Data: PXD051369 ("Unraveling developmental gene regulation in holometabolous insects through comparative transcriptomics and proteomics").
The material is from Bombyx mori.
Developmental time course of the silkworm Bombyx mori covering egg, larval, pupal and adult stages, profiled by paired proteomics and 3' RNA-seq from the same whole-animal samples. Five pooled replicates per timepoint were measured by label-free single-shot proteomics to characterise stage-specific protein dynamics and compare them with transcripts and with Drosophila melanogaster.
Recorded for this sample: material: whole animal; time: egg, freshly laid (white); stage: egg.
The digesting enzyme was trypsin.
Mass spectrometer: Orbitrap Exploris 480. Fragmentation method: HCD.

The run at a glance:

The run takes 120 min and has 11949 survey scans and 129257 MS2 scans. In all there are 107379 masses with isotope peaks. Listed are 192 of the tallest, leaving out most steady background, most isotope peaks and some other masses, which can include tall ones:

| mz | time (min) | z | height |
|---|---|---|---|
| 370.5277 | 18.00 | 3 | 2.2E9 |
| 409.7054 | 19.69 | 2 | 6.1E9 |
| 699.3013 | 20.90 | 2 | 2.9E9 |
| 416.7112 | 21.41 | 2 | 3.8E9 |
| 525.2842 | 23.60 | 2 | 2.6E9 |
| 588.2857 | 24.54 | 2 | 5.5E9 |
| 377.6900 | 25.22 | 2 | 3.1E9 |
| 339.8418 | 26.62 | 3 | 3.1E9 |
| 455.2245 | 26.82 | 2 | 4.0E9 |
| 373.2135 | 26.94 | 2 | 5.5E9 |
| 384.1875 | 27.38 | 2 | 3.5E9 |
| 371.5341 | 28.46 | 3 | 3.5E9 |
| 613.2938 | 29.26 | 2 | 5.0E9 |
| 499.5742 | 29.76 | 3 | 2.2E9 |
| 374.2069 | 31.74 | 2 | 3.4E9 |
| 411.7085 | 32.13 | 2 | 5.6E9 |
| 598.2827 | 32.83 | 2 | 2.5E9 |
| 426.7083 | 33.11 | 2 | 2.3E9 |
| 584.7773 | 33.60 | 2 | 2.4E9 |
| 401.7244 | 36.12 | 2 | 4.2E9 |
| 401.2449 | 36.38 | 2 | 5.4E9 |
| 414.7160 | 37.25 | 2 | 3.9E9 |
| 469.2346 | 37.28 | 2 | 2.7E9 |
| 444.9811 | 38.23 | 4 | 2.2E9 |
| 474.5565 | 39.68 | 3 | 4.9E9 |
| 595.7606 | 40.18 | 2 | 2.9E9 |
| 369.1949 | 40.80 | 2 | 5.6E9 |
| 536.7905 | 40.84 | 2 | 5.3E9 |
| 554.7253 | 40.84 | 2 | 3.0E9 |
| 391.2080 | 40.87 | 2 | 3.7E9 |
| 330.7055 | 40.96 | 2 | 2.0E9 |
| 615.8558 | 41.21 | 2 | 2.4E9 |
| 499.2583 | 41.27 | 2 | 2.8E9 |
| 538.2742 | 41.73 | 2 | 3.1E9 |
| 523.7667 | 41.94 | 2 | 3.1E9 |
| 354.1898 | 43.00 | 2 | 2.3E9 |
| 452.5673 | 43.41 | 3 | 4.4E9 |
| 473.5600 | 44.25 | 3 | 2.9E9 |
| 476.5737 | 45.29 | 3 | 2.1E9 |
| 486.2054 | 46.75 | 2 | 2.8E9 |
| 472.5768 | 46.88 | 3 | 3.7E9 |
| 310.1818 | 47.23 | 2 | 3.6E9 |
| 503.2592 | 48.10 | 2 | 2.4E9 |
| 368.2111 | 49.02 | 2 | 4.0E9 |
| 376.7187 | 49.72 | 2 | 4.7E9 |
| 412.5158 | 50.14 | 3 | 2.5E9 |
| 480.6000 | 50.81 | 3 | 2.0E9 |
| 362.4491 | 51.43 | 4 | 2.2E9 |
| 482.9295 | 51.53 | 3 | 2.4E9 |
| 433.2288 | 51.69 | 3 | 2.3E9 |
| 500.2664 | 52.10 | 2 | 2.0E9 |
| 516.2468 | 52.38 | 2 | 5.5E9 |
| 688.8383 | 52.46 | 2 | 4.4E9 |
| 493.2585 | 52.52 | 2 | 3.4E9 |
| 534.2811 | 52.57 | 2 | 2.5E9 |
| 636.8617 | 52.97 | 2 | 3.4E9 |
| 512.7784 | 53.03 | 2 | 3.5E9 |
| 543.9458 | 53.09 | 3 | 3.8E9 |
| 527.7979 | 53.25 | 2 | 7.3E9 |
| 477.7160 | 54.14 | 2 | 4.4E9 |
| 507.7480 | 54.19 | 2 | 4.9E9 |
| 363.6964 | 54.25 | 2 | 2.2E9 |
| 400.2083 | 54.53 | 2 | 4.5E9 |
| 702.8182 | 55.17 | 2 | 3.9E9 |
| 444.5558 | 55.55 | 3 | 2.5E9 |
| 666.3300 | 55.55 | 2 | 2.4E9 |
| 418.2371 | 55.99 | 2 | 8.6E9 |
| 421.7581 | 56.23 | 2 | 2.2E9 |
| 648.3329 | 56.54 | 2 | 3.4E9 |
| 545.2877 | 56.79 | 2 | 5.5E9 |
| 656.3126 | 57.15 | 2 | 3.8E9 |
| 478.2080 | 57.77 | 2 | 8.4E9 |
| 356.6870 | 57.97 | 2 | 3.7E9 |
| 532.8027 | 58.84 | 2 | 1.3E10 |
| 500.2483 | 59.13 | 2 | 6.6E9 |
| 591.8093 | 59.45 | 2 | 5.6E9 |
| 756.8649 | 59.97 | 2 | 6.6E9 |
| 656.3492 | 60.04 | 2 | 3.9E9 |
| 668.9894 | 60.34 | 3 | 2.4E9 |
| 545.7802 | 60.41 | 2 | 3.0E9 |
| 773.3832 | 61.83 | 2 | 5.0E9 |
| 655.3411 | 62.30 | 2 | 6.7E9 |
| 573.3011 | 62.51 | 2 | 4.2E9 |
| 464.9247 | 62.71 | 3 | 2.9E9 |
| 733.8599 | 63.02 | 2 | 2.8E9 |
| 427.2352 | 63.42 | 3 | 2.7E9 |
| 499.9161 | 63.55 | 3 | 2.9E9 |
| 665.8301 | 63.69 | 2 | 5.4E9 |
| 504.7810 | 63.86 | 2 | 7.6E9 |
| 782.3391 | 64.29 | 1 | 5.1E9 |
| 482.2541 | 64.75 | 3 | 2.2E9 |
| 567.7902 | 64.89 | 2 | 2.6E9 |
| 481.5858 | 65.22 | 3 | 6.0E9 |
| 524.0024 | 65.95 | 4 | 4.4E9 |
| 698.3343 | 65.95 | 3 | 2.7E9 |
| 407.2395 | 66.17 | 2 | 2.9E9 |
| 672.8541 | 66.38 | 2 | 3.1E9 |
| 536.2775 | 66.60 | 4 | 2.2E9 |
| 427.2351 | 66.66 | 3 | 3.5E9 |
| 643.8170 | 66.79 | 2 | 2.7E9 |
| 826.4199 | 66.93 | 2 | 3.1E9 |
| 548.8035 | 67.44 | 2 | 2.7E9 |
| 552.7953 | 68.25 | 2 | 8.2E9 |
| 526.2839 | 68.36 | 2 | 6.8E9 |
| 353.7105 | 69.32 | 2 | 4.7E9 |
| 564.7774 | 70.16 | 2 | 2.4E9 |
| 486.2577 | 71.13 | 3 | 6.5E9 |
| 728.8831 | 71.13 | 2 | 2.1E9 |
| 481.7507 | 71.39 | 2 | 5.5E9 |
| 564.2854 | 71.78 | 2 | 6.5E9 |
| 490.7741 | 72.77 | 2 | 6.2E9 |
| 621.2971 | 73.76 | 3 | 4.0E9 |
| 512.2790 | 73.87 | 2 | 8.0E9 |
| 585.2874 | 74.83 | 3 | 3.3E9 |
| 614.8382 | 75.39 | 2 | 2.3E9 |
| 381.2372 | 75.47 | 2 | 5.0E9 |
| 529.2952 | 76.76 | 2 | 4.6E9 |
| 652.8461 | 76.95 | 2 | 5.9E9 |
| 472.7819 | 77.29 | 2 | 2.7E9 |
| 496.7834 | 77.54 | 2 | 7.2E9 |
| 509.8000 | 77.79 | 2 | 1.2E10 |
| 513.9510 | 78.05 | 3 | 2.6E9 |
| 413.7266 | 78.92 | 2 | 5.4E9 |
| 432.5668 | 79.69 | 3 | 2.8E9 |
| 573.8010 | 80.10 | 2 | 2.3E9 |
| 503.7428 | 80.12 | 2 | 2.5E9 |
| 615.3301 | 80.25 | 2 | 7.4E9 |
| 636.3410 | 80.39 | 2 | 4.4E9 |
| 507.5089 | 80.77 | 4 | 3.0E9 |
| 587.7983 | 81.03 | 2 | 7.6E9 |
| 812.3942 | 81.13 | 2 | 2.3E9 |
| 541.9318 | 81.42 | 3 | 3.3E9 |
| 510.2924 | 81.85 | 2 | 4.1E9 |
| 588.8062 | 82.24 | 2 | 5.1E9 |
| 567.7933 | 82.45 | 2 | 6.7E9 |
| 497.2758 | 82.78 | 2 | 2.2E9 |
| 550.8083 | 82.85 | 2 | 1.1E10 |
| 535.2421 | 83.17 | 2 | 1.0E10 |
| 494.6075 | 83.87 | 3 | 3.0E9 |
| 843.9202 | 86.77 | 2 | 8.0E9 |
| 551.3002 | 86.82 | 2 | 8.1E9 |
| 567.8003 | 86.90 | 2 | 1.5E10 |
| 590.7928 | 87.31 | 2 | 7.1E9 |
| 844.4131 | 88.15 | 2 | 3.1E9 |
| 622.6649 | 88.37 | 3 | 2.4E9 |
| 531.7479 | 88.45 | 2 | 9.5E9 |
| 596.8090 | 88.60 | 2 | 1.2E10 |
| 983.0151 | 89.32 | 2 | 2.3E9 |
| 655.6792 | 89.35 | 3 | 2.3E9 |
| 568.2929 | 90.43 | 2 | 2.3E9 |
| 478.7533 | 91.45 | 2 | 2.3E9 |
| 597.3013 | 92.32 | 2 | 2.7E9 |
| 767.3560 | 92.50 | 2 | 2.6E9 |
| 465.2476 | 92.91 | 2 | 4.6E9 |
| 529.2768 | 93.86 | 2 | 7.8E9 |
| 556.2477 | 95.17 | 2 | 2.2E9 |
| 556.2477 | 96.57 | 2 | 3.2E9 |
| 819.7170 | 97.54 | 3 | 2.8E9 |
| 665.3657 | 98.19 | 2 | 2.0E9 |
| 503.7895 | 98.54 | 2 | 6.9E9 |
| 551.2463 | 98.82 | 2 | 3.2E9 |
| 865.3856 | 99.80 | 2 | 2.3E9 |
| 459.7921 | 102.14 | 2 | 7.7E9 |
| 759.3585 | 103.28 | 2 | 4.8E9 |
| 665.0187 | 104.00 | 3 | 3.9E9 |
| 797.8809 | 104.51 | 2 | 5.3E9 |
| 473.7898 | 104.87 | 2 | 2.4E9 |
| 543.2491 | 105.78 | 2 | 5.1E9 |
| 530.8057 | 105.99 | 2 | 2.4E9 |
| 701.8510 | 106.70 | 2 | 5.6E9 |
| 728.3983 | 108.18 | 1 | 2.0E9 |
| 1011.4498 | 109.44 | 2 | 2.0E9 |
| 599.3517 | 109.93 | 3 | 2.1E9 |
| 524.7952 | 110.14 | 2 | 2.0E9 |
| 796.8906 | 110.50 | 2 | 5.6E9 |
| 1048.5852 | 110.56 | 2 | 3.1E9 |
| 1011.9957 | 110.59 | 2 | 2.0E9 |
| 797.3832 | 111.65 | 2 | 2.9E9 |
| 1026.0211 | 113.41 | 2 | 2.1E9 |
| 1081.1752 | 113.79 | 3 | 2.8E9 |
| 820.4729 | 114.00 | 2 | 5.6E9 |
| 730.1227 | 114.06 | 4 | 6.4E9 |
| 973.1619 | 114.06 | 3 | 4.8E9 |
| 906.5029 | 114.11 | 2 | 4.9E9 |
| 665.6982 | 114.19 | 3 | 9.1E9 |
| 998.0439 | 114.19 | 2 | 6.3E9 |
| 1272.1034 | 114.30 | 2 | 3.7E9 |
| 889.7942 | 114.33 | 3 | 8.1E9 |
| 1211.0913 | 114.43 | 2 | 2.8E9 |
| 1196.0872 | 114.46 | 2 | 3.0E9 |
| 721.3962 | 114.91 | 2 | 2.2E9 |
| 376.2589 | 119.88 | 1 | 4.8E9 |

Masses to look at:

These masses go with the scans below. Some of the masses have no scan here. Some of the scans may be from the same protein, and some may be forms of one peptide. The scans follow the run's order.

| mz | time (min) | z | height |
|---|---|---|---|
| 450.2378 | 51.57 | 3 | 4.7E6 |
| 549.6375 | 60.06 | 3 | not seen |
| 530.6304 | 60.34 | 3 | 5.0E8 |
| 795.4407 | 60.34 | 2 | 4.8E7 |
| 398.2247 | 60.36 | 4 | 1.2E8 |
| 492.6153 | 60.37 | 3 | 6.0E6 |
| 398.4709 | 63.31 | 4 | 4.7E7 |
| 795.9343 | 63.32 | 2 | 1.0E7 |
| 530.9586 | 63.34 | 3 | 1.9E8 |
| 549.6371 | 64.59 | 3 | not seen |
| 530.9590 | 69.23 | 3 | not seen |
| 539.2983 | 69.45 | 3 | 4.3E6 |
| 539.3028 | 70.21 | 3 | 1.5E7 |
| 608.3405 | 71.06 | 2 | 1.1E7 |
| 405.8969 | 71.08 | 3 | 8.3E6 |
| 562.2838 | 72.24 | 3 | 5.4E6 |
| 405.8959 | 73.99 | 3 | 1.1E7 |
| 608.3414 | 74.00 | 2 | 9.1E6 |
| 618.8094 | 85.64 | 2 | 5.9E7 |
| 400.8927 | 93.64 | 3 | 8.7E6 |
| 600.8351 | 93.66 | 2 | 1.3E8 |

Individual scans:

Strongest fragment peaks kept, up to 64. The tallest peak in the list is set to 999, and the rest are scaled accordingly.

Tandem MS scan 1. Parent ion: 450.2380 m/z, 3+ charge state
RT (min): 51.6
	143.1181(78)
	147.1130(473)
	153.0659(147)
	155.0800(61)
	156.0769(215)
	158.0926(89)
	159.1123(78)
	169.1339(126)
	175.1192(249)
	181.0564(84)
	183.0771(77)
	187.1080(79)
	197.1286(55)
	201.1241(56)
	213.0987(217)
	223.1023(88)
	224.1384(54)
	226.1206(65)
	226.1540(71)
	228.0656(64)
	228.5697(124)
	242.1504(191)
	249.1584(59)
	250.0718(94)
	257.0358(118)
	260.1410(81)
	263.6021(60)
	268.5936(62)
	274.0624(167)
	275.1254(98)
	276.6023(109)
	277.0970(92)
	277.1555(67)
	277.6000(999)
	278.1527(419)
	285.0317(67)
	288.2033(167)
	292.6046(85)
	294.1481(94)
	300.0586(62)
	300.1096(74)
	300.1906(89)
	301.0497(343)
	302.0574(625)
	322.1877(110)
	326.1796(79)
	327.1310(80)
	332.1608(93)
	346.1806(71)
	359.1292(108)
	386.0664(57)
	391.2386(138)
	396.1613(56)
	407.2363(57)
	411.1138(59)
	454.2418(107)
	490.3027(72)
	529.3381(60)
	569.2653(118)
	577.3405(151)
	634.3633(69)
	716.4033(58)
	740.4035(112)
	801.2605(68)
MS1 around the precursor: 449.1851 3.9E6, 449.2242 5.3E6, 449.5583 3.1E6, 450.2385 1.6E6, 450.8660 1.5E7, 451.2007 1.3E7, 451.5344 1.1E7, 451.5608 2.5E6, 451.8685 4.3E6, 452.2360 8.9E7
Marked peaks: 156.08 y1 +H; 213.10 y2 +G; 326.18 y3 +I; 454.24 b4; 569.27 b5 +D; 226.12 b2-NH3; 322.19 b3-H2O
Candidate sequences:
1. NKPNDVNLGAIGH | favoured
Protein: Apolipophorin protein (I, G1UIS8), if the peptide is right

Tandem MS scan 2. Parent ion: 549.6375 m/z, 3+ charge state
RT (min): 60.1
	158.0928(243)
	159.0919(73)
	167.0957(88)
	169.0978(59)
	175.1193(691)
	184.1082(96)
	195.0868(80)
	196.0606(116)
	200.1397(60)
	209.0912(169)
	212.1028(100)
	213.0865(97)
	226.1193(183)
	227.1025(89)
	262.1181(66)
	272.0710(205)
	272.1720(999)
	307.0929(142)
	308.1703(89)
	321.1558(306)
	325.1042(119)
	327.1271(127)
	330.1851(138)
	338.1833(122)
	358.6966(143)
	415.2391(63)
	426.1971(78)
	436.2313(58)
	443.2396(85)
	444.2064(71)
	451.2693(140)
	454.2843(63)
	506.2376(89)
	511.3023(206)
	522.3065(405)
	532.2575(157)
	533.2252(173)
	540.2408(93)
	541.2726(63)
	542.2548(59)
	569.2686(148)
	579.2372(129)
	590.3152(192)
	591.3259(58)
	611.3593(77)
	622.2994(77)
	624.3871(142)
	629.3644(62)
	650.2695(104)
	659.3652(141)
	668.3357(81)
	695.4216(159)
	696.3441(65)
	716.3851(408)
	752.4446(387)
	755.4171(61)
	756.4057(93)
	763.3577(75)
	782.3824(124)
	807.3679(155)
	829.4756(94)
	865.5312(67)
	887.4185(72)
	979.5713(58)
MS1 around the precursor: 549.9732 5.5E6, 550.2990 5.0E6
Marked peaks: 454.28 y3 +H[+57.0215]LK; 511.30 y4 +G; 624.39 y5 +I; 695.42 y6 +A; 752.44 y7 +G; 865.53 y8 +L; 979.57 y9 +N; 569.27 b5; 668.34 b6 +V; 782.38 b7 +N; 226.12 b2-NH3; 436.23 b4-H2O; 541.27 a5
Candidate sequences:
1. NKPNDVNLGAIGH[+57.0215]LK | favoured
2. NKPNDVNLGAIGHLK[+57.0215] | outside chance
Protein: Apolipophorin protein (I, G1UIS8), if the peptide is right

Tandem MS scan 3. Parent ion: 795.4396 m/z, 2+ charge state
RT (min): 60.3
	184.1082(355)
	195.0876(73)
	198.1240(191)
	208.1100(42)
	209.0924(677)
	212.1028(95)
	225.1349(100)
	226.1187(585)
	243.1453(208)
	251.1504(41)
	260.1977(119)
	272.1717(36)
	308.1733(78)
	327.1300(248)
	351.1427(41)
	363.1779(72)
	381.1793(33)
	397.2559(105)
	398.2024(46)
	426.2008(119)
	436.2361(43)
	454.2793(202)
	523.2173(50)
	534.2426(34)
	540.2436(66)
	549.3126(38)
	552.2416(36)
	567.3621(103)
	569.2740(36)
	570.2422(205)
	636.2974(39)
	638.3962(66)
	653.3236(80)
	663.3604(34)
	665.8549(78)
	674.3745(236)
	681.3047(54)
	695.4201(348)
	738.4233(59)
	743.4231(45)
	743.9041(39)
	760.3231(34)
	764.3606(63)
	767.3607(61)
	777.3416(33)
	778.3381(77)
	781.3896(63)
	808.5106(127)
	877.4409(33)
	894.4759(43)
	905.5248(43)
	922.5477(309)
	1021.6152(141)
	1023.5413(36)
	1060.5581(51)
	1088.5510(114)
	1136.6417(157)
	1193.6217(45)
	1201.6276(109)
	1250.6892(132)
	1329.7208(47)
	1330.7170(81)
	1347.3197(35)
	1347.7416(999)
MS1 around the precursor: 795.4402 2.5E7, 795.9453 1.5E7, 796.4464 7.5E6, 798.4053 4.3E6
Marked peaks: 260.20 y2 +LK; 397.26 y3 +H; 454.28 y4 +G; 567.36 y5 +I; 638.40 y6 +A; 695.42 y7 +G; 808.51 y8 +L; 922.55 y9 +N; 1021.62 y10 +V; 1136.64 y11 +D; 1250.69 y12 +N; 1347.74 y13 +P; 674.37 y13++; 738.42 y14++ +K; 243.15 b2 +NK; 569.27 b5 +PND; 1193.62 b12; 665.85 b13++ +H; 905.52 y9-NH3; 1329.72 y13-H2O; 1330.72 y13-NH3; 225.13 b2-H2O; 226.12 b2-NH3; 436.24 b4-H2O; 552.24 b5-NH3; 764.36 b7-H2O; 184.11 int. PN-CO; 195.09 int. GH; 212.10 int. PN; 251.15 int. HL; 308.17 int. IGH; 327.13 int. PND; 426.20 int. PNDV; 540.24 int. PNDVN; 653.32 int. PNDVNL
Candidate sequences:
1. NKPNDVNLGAIGHLK | secure
Protein: Apolipophorin protein (I, G1UIS8)

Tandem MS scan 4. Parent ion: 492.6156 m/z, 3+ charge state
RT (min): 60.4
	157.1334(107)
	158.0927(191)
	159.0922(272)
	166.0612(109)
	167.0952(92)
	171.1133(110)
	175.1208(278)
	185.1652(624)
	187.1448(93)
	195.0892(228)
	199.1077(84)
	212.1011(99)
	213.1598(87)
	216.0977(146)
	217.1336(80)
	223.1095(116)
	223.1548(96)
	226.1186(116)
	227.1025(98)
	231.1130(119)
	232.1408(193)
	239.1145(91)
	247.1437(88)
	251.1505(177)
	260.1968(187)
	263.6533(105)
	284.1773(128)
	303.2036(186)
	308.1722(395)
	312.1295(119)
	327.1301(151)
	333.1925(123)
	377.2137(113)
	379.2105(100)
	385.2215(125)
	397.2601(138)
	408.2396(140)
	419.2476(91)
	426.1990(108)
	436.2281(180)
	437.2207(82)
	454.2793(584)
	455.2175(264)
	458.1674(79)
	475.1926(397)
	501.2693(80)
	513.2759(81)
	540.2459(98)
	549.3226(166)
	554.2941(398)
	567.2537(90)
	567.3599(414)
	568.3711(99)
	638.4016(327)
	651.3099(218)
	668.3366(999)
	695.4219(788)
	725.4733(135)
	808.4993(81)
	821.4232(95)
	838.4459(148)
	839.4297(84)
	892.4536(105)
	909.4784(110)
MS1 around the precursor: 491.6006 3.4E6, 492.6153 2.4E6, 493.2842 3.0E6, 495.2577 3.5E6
Relative to scan 3, the neutral mass is about 114.04 Da lighter. The two peak together, so the shorter may have broken off the longer in the ion source. Recurring here: that scan's y2, y3, y4, y5, y6, y7 and y8.
Marked peaks: 260.20 y2 +LK; 397.26 y3 +H; 454.28 y4 +G; 567.36 y5 +I; 638.40 y6 +A; 695.42 y7 +G; 808.50 y8 +L; 455.22 b4; 554.29 b5 +V; 668.34 b6 +N; 838.45 b8 +LG; 909.48 b9 +A; 437.22 b4-H2O; 651.31 b6-NH3; 821.42 b8-NH3; 892.45 b9-NH3; 171.11 int. LG; 195.09 int. GH; 212.10 int. PN; 223.15 int. HL-CO; 251.15 int. HL; 308.17 int. IGH; 327.13 int. PND; 379.21 int. AIGH; 426.20 int. PNDV; 540.25 int. PNDVN
Candidate sequences:
1. KPNDVNLGAIGHLK | secure
Protein: Apolipophorin protein (I, G1UIS8)

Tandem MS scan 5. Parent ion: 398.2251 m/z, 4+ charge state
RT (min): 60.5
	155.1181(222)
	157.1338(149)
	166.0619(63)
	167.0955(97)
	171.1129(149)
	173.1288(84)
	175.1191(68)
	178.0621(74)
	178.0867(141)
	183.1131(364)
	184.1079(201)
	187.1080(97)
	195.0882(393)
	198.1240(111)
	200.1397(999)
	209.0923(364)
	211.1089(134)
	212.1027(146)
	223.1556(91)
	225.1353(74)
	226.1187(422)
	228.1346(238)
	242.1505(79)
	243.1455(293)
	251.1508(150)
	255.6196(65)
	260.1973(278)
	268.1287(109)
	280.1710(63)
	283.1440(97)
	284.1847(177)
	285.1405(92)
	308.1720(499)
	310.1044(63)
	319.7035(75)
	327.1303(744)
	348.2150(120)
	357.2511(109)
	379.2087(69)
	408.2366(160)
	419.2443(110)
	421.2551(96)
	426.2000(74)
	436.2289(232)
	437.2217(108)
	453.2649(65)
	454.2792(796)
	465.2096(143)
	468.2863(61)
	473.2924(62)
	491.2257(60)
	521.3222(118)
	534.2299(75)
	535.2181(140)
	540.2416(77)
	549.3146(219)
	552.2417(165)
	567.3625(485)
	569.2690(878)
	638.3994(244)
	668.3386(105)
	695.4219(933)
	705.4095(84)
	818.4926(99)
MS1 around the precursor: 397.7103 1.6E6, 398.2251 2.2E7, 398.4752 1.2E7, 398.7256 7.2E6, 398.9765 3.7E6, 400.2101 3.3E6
The same neutral mass as scan 3, at another charge and at about the same time. Shared peaks include that scan's b2, b5, y2, y4, y5, y6 and y7.
Marked peaks: 260.20 y2 +LK; 454.28 y4 +GH; 567.36 y5 +I; 284.18 y5++; 638.40 y6 +A; 319.70 y6++; 695.42 y7 +G; 348.22 y7++; 243.15 b2 +NK; 569.27 b5 +PND; 285.14 b5++; 668.34 b6 +V; 453.26 y9-NH3++; 225.14 b2-H2O; 226.12 b2-NH3; 436.23 b4-H2O; 552.24 b5-NH3; 171.11 int. LG; 184.11 int. PN-CO; 195.09 int. GH; 200.14 int. NL-CO; 212.10 int. PN; 223.16 int. HL-CO; 228.13 int. NL; 242.15 int. LGA; 251.15 int. HL; 308.17 int. IGH; 327.13 int. PND; 379.21 int. AIGH; 421.26 int. IGHL; 426.20 int. PNDV; 540.24 int. PNDVN
Candidate sequences:
1. NKPNDVNLGAIGHLK | secure
Protein: Apolipophorin protein (I, G1UIS8)

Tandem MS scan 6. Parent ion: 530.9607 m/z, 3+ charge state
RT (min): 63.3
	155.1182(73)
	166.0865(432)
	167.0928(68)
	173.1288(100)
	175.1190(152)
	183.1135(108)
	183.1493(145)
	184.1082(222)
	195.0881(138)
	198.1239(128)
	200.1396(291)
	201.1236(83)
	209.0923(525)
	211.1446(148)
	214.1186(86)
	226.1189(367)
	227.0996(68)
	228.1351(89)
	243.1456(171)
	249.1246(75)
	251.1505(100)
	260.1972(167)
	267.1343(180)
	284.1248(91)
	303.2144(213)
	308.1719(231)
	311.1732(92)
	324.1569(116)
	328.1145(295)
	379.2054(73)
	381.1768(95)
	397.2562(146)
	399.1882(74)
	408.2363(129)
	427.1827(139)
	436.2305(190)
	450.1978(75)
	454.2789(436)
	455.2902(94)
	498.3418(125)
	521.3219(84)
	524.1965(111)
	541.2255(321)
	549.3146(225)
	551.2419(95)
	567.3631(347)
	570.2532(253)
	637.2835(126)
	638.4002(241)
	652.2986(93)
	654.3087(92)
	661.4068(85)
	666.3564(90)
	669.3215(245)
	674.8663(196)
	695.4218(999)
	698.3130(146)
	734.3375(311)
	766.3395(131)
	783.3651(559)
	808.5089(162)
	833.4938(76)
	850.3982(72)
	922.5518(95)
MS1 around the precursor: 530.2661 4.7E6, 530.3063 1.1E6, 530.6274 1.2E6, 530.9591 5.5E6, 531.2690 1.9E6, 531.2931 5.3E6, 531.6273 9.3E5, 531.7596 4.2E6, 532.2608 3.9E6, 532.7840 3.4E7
Relative to scan 5, the neutral mass is about 0.99 Da heavier. Shared peaks include scan 5's b2, y2, y4, y5, y6 and y7. Moved by the same mass: that scan's b5 to 570.25, b6 to 669.32.
Marked peaks: 260.20 y2 +LK; 397.26 y3 +H; 454.28 y4 +G; 567.36 y5 +I; 638.40 y6 +A; 695.42 y7 +G; 808.51 y8 +L; 922.55 y9 +N; 674.87 y13++; 243.15 b2 +NK; 570.25 b5 +PN[+0.9840]D; 669.32 b6 +V; 783.37 b7 +N; 666.36 y13-NH3++; 226.12 b2-NH3; 652.30 b6-NH3; 766.34 b7-NH3; 167.09 int. GH-CO; 195.09 int. GH; 200.14 int. NL-CO; 214.12 int. VN; 228.14 int. NL; 251.15 int. HL; 308.17 int. IGH; 328.11 int. PN[+0.9840]D; 427.18 int. PN[+0.9840]DV; 541.23 int. PN[+0.9840]DVN; 654.31 int. PN[+0.9840]DVNL
Candidate sequences:
1. NKPN[+0.9840]DVNLGAIGHLK | probable
Protein: Apolipophorin protein (I, G1UIS8)

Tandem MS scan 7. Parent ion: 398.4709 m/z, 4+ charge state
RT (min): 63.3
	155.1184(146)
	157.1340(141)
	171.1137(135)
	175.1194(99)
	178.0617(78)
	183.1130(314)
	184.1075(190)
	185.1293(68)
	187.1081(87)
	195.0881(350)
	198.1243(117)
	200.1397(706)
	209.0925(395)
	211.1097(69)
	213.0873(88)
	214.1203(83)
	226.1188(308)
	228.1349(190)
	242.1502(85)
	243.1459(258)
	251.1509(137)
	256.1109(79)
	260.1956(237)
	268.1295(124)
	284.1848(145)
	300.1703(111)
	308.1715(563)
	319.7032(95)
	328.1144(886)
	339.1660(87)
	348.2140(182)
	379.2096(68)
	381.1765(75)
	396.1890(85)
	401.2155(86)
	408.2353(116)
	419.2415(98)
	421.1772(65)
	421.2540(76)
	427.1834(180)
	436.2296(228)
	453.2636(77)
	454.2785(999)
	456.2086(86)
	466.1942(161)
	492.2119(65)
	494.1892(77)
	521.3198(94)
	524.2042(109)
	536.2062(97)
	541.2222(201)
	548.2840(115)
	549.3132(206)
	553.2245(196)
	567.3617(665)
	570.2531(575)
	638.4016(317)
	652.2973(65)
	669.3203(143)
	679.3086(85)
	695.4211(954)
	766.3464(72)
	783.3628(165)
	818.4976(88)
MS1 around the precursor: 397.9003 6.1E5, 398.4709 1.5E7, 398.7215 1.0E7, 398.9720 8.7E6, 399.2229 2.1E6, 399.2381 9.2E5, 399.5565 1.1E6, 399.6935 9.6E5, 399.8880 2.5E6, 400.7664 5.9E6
The same neutral mass as scan 6, in a different charge state and at about the same time. The peaks in common include scan 6's b5, b6, b7, y2, y4, y5, y6 and y7.
Marked peaks: 260.20 y2 +LK; 454.28 y4 +GH; 567.36 y5 +I; 284.18 y5++; 638.40 y6 +A; 319.70 y6++; 695.42 y7 +G; 348.21 y7++; 243.15 b2 +NK; 570.25 b5 +PN[+0.9840]D; 669.32 b6 +V; 783.36 b7 +N; 453.26 y9-NH3++; 226.12 b2-NH3; 553.22 b5-NH3; 652.30 b6-NH3; 157.13 int. AI-CO; 171.11 int. LG; 185.13 int. AI; 195.09 int. GH; 200.14 int. NL-CO; 213.09 int. PN[+0.9840]; 214.12 int. VN; 228.13 int. NL; 242.15 int. LGA; 251.15 int. HL; 308.17 int. IGH; 328.11 int. PN[+0.9840]D; 379.21 int. AIGH; 421.25 int. IGHL; 427.18 int. PN[+0.9840]DV; 456.21 int. KPN[+0.9840]D; 541.22 int. PN[+0.9840]DVN
Candidate sequences:
1. NKPN[+0.9840]DVNLGAIGHLK | probable
Protein: Apolipophorin protein (I, G1UIS8)

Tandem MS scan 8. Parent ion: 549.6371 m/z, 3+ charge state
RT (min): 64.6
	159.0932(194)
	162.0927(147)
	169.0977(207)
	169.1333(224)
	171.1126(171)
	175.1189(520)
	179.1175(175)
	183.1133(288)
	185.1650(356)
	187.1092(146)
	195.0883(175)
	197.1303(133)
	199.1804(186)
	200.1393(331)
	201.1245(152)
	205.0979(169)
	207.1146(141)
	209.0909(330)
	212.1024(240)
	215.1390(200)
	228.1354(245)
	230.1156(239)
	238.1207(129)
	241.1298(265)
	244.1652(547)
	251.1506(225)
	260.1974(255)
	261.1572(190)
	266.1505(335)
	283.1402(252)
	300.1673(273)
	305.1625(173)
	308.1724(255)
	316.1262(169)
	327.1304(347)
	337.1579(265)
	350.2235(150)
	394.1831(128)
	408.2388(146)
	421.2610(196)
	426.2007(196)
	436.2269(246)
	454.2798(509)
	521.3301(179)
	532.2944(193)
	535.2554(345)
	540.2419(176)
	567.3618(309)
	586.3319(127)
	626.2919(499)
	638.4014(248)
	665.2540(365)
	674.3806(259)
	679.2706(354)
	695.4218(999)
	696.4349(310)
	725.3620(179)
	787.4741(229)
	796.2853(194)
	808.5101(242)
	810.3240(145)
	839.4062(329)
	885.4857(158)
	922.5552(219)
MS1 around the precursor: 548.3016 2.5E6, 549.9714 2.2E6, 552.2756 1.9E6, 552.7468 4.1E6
Relative to scan 5, this peptide measures about 57.02 Da heavier. The peaks in common include that scan's y2, y4, y5, y6 and y7. Moved by the same mass: scan 5's b2 to 300.17, b5 to 626.29, b6 to 725.36.
Marked peaks: 260.20 y2 +LK; 454.28 y4 +GH; 567.36 y5 +I; 638.40 y6 +A; 695.42 y7 +G; 808.51 y8 +L; 922.56 y9 +N; 674.38 y13++; 300.17 b2 +NK[+57.0215]; 626.29 b5 +PND; 725.36 b6 +V; 839.41 b7 +N; 283.14 b2-NH3; 308.17 int. IGH; 327.13 int. PND; 421.26 int. IGHL; 426.20 int. PNDV; 540.24 int. PNDVN
Candidate sequences:
1. NK[+57.0215]PNDVNLGAIGHLK | uncertain
2. [+57.0215]-NKPNDVNLGAIGHLK | outside chance
Protein: Apolipophorin protein (I, G1UIS8), if the peptide is right

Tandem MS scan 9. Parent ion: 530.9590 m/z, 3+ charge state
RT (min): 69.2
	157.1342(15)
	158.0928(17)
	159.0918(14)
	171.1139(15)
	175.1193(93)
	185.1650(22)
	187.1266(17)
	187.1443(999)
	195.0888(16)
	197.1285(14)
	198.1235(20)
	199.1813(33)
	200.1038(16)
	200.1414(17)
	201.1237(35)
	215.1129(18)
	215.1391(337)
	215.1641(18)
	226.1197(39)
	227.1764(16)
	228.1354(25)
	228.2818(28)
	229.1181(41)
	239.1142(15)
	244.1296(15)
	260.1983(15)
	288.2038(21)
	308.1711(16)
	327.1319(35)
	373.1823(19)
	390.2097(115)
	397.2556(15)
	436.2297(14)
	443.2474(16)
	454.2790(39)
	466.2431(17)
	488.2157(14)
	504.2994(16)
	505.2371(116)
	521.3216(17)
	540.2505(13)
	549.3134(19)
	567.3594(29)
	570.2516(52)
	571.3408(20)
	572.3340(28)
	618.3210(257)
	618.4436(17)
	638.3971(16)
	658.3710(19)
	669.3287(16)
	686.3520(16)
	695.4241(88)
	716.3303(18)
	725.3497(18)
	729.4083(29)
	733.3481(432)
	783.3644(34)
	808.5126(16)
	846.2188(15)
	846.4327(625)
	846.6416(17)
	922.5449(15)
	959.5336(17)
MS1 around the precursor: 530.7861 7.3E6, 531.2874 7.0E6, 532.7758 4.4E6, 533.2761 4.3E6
Same neutral mass as scan 7, in a different charge state, but 6 min later. A modification may sit on another residue here, which would move the fragments between the two sites. Shared peaks include that scan's b5, b6, b7, y2, y4, y5, y6 and y7.
Marked peaks: 260.20 y2 +LK; 397.26 y3 +H; 454.28 y4 +G; 567.36 y5 +I; 638.40 y6 +A; 695.42 y7 +G; 808.51 y8 +L; 922.54 y9 +N; 244.13 b2 +N[+0.9840]K; 570.25 b5 +PND; 669.33 b6 +V; 783.36 b7 +N; 729.41 y14-H2O++; 226.12 b2-H2O
Candidate sequences:
1. N[+0.9840]KPNDVNLGAIGHLK | favoured
2. NKPN[+0.9840]DVNLGAIGHLK | outside chance
Protein: Apolipophorin protein (I, G1UIS8)

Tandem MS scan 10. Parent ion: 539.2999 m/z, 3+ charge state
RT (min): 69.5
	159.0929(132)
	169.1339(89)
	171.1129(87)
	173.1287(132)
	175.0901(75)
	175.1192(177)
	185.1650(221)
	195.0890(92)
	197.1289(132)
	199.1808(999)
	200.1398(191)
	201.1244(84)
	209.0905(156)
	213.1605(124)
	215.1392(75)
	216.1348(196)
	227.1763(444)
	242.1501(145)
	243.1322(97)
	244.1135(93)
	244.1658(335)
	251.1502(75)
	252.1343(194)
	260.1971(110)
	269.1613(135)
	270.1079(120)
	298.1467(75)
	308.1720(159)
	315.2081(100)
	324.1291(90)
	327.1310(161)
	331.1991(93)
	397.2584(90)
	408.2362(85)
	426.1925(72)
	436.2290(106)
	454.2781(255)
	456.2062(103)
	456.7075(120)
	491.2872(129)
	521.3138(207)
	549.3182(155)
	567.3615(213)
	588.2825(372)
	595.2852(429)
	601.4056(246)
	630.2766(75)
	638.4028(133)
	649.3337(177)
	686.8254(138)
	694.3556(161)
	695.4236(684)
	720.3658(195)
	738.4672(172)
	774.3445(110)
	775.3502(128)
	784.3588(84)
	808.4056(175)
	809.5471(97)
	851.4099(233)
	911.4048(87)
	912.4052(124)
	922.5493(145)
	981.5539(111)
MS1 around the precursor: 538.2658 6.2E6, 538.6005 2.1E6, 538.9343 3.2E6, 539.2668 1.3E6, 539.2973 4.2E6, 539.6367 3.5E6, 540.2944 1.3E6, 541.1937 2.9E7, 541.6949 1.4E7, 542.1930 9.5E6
Compared with scan 5, the neutral mass is about 26.01 Da heavier. Recurring here: scan 5's y2, y4, y5, y6 and y7. Moved by the same mass, divided by the ion's charge: that scan's b5 to 595.29, b5++ to 298.15, b6 to 694.36.
Marked peaks: 260.20 y2 +LK; 397.26 y3 +H; 454.28 y4 +G; 567.36 y5 +I; 638.40 y6 +A; 695.42 y7 +G; 922.55 y9 +NL; 269.16 b2 +[+26.0157]-NK; 595.29 b5 +PND; 298.15 b5++; 694.36 b6 +V; 808.41 b7 +N; 251.15 b2-H2O; 252.13 b2-NH3; 242.15 int. LGA; 308.17 int. IGH; 327.13 int. PND
Candidate sequences:
1. [+26.0157]-NKPNDVNLGAIGHLK | probable
Protein: Apolipophorin protein (I, G1UIS8)

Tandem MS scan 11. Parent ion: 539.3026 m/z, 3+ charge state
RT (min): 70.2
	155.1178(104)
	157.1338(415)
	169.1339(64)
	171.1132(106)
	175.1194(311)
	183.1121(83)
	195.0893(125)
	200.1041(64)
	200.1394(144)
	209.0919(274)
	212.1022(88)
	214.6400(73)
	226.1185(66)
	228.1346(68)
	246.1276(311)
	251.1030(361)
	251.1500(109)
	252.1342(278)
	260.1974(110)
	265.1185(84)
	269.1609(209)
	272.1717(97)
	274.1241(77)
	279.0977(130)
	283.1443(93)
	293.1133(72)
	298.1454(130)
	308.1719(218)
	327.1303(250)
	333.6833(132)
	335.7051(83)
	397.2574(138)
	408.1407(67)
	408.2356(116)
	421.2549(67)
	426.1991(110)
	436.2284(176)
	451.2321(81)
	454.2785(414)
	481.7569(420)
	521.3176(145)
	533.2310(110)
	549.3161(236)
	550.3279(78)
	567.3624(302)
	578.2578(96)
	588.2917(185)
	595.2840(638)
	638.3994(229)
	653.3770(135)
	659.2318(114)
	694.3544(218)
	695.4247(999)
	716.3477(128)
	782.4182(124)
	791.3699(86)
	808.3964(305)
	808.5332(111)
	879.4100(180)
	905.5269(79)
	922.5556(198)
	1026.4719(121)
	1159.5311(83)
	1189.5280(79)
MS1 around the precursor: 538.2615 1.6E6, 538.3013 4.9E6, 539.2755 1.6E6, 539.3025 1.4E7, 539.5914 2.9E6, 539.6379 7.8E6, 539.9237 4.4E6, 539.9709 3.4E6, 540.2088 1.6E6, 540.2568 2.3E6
The same precursor as scan 10. The peaks in common include that scan's b7, y2, y3, y4, y5, y6, y7 and y9.
Marked peaks: 260.20 y2 +LK; 397.26 y3 +H; 454.28 y4 +G; 567.36 y5 +I; 638.40 y6 +A; 695.42 y7 +G; 922.56 y9 +NL; 269.16 b2 +[+26.0157]-NK; 595.28 b5 +PND; 298.15 b5++; 694.35 b6 +V; 808.40 b7 +N; 905.53 y9-NH3; 251.15 b2-H2O; 252.13 b2-NH3; 578.26 b5-NH3; 791.37 b7-NH3; 171.11 int. LG; 195.09 int. GH; 200.14 int. NL-CO; 212.10 int. PN; 228.13 int. NL; 308.17 int. IGH; 327.13 int. PND; 421.25 int. IGHL; 426.20 int. PNDV
Candidate sequences:
1. [+26.0157]-NKPNDVNLGAIGHLK | probable
Protein: Apolipophorin protein (I, G1UIS8)

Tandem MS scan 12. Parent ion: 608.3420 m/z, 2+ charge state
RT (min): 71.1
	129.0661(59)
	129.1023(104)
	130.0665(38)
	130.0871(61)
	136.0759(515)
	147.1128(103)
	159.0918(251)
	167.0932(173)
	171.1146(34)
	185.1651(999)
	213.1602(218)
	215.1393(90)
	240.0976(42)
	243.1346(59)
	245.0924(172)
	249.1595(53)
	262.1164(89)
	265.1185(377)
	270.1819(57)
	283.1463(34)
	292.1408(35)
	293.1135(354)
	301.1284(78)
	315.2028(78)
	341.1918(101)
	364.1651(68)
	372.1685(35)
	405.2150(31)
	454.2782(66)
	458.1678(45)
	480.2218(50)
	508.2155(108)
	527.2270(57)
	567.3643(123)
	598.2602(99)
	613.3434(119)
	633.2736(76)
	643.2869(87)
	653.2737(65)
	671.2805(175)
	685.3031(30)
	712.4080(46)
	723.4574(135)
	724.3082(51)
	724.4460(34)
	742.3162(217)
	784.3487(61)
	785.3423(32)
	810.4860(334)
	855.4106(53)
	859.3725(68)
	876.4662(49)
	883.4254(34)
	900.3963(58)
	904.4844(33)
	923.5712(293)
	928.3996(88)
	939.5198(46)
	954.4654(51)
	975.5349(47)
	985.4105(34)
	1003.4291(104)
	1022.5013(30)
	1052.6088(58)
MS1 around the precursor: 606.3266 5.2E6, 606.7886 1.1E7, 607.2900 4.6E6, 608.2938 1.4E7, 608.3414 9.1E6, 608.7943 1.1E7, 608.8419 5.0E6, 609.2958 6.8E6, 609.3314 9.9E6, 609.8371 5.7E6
Marked peaks: 147.11 y1 +K; 341.19 y2 +H[+57.0215]; 454.28 y3 +L; 567.36 y4 +L; 723.46 y6 +GV; 810.49 y7 +S; 923.57 y8 +L; 1052.61 y9 +E; 293.11 b2 +YE; 129.10 y1-H2O; 130.09 y1-NH3; 265.12 a2; 270.18 int. GVL; 136.08 Imm-Y
Candidate sequences:
1. YELSGVLLH[+57.0215]K | probable
Protein: Apolipophorin protein (I, G1UIS8)

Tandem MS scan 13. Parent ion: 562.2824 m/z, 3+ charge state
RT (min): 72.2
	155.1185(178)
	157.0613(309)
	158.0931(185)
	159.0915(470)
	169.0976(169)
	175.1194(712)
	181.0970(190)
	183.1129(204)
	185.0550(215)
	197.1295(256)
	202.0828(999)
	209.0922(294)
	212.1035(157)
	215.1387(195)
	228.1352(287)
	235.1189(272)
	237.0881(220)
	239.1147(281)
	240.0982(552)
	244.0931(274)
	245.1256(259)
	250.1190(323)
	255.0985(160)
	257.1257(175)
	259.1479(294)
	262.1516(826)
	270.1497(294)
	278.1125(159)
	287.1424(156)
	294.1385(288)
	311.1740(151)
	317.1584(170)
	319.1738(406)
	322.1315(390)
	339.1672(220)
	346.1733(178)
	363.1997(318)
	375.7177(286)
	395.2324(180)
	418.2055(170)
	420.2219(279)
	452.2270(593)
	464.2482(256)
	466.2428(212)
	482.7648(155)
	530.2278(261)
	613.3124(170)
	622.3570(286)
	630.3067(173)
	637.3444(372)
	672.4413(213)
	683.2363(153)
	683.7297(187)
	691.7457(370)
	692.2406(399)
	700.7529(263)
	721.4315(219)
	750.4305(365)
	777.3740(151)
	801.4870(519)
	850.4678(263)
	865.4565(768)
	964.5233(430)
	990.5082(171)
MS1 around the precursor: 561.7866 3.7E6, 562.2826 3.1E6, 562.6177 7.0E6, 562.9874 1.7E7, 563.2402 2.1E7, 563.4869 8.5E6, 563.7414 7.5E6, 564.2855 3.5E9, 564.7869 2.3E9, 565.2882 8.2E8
Marked peaks: 175.12 y1 +R; 452.23 y4 +GYG; 637.34 y5 +K[+57.0215]; 319.17 y5++; 750.43 y6 +I; 375.72 y6++; 865.46 y7 +D; 964.52 y8 +V; 482.76 y8++; 202.08 b2 +SN; 158.09 y1-NH3; 185.06 b2-NH3; 278.11 int. GYG
Candidate sequences:
1. SNLENYVDIK[+57.0215]GYGR | favoured
Protein: Apolipophorin protein (I, G1UIS8), if the peptide is right

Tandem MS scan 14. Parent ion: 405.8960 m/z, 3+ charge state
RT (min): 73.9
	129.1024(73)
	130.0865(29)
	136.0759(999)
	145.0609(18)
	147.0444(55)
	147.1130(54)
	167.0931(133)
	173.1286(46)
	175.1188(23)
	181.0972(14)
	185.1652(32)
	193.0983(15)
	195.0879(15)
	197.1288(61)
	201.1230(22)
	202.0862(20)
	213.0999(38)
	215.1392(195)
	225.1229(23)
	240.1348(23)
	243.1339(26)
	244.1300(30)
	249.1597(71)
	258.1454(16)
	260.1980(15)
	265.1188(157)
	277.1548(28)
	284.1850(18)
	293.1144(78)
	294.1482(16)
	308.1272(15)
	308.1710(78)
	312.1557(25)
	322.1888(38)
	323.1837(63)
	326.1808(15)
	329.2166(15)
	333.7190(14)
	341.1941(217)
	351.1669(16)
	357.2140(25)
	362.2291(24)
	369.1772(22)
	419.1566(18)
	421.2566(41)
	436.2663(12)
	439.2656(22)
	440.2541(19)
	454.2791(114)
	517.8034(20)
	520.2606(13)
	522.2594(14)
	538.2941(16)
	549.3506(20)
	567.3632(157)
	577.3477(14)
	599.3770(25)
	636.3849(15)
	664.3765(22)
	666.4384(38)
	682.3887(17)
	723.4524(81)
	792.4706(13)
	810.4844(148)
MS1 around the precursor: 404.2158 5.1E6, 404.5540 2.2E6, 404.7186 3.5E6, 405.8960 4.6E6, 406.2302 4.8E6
The same neutral mass as scan 12, at another charge, but 3 min later. Shared peaks include that scan's b2, y1, y2, y3, y4, y6 and y7.
Marked peaks: 147.11 y1 +K; 341.19 y2 +H[+57.0215]; 454.28 y3 +L; 567.36 y4 +L; 284.19 y4++; 333.72 y5++ +V; 723.45 y6 +G; 362.23 y6++; 810.48 y7 +S; 293.11 b2 +YE; 129.10 y1-H2O; 130.09 y1-NH3; 323.18 y2-H2O; 436.27 y3-H2O; 549.35 y4-H2O; 792.47 y7-H2O; 517.80 y9-H2O++; 265.12 a2; 145.06 int. SG; 173.13 int. LS-CO; 201.12 int. LS; 215.14 int. EL-CO; 225.12 int. EL-H2O; 240.13 int. LSG-H2O; 243.13 int. EL; 244.13 int. SGV; 258.15 int. LSG; 308.17 int. LH[+57.0215]; 357.21 int. LSGV; 421.26 int. LLH[+57.0215]; 136.08 Imm-Y
Candidate sequences:
1. YELSGVLLH[+57.0215]K | probable
Protein: Apolipophorin protein (I, G1UIS8)

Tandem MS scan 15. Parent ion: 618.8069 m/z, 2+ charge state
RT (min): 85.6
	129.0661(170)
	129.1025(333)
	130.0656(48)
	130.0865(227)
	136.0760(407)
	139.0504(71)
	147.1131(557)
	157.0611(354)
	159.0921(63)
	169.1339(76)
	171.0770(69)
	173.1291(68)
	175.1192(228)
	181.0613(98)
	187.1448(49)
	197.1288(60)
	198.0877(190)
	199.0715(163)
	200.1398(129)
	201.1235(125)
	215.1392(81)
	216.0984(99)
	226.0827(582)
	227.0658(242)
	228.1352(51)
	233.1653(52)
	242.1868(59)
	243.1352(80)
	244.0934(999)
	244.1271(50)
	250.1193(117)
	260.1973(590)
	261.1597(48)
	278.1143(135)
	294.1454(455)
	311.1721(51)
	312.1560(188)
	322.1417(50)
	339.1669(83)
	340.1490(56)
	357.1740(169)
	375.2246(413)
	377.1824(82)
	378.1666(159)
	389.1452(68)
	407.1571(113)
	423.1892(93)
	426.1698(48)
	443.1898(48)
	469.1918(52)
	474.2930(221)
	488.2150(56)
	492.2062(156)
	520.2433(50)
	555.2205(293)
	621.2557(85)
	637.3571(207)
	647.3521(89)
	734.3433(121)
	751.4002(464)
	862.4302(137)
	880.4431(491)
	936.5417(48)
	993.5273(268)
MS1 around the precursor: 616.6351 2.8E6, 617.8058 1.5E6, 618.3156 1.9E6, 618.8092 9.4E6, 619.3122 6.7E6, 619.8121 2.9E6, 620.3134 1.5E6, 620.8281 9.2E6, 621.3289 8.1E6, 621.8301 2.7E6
Marked peaks: 147.11 y1 +K; 260.20 y2 +I; 375.22 y3 +D; 474.29 y4 +V; 637.36 y5 +Y; 751.40 y6 +N; 880.44 y7 +E; 993.53 y8 +L; 244.09 b2 +[+42.0106]-SN; 357.17 b3 +L; 129.10 y1-H2O; 130.09 y1-NH3; 242.19 y2-H2O; 862.43 y7-H2O; 226.08 b2-H2O; 227.07 b2-NH3; 339.17 b3-H2O; 340.15 b3-NH3; 469.19 b4-NH3; 216.10 a2; 200.14 int. NL-CO; 215.14 int. LE-CO; 228.14 int. NL; 243.14 int. LE; 250.12 int. NY-CO; 278.11 int. NY; 377.18 int. NYV; 378.17 int. YVD; 389.15 int. ENY-H2O; 407.16 int. ENY; 492.21 int. NYVD; 520.24 int. LENY; 136.08 Imm-Y
Candidate sequences:
1. [+42.0106]-SNLENYVDIK | favoured
Protein: Apolipophorin protein (I, G1UIS8), if the peptide is right

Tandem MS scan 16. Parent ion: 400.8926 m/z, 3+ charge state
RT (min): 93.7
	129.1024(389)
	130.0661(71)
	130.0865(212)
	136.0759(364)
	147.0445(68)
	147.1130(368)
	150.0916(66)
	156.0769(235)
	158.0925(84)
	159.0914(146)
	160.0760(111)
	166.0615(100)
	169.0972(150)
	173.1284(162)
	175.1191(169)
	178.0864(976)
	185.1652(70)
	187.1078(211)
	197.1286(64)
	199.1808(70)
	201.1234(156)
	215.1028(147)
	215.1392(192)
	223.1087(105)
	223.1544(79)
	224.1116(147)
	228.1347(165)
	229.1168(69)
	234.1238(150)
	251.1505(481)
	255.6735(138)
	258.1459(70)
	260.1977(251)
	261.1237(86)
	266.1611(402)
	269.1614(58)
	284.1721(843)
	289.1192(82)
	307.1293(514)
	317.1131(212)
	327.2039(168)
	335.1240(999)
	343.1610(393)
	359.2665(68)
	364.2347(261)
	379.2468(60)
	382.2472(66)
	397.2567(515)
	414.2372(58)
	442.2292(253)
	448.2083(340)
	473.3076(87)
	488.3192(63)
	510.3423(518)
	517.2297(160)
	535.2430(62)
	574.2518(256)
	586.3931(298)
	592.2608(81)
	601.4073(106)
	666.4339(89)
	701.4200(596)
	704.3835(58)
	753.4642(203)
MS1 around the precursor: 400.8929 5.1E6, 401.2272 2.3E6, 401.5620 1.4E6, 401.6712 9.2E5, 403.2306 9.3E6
Marked peaks: 147.11 y1 +K; 284.17 y2 +H; 397.26 y3 +L; 510.34 y4 +L; 255.67 y4++; 666.43 y6 +GV; 753.46 y7 +S; 335.12 b2 +[+42.0106]-YE; 448.21 b3 +L; 535.24 b4 +S; 592.26 b5 +G; 129.10 y1-H2O; 130.09 y1-NH3; 266.16 y2-H2O; 379.25 y3-H2O; 317.11 b2-H2O; 517.23 b4-H2O; 574.25 b5-H2O; 178.09 a1; 307.13 a2; 173.13 int. LS-CO; 201.12 int. LS; 223.15 int. LH-CO; 251.15 int. LH; 258.15 int. LSG; 364.23 int. LLH; 136.08 Imm-Y
Candidate sequences:
1. [+42.0106]-YELSGVLLHK | probable
Protein: Apolipophorin protein (I, G1UIS8)

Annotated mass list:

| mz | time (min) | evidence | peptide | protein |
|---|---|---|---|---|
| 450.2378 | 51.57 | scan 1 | NKPNDVNLGAIGH (uncertain) | I, if the peptide is right |
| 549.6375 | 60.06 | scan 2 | NKPNDVNLGAIGH[+57.0215]LK (uncertain) | I, if the peptide is right |
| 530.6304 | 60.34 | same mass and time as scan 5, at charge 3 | NKPNDVNLGAIGHLK | I |
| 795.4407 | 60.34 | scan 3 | NKPNDVNLGAIGHLK | I |
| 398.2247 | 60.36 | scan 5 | NKPNDVNLGAIGHLK | I |
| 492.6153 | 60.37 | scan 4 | KPNDVNLGAIGHLK | I |
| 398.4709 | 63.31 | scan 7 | NKPN[+0.9840]DVNLGAIGHLK | I |
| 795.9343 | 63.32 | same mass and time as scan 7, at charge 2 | NKPN[+0.9840]DVNLGAIGHLK | I |
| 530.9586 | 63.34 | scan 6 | NKPN[+0.9840]DVNLGAIGHLK | I |
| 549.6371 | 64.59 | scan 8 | NK[+57.0215]PNDVNLGAIGHLK (uncertain) | I, if the peptide is right |
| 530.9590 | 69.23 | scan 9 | N[+0.9840]KPNDVNLGAIGHLK (site uncertain) | I |
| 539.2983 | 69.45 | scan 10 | [+26.0157]-NKPNDVNLGAIGHLK | I |
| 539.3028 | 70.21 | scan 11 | [+26.0157]-NKPNDVNLGAIGHLK | I |
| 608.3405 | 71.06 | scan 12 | YELSGVLLH[+57.0215]K | I |
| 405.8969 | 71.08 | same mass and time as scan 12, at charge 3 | YELSGVLLH[+57.0215]K | I |
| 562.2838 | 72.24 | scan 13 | SNLENYVDIK[+57.0215]GYGR (uncertain) | I, if the peptide is right |
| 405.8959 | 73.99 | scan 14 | YELSGVLLH[+57.0215]K | I |
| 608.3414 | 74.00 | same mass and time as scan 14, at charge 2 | YELSGVLLH[+57.0215]K | I |
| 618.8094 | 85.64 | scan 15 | [+42.0106]-SNLENYVDIK (uncertain) | I, if the peptide is right |
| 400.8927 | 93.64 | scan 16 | [+42.0106]-YELSGVLLHK | I |
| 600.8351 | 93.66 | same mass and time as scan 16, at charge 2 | [+42.0106]-YELSGVLLHK | I |

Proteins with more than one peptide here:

- Scans 3, 4, 5, 6, 7, 9, 10, 11, 12, 14 and 16: 3 peptides of Apolipophorin protein (I, G1UIS8). These scans cover residues 1345-1369 of its 3317 residues. Scans 1, 2, 8, 13 and 15 may belong here too.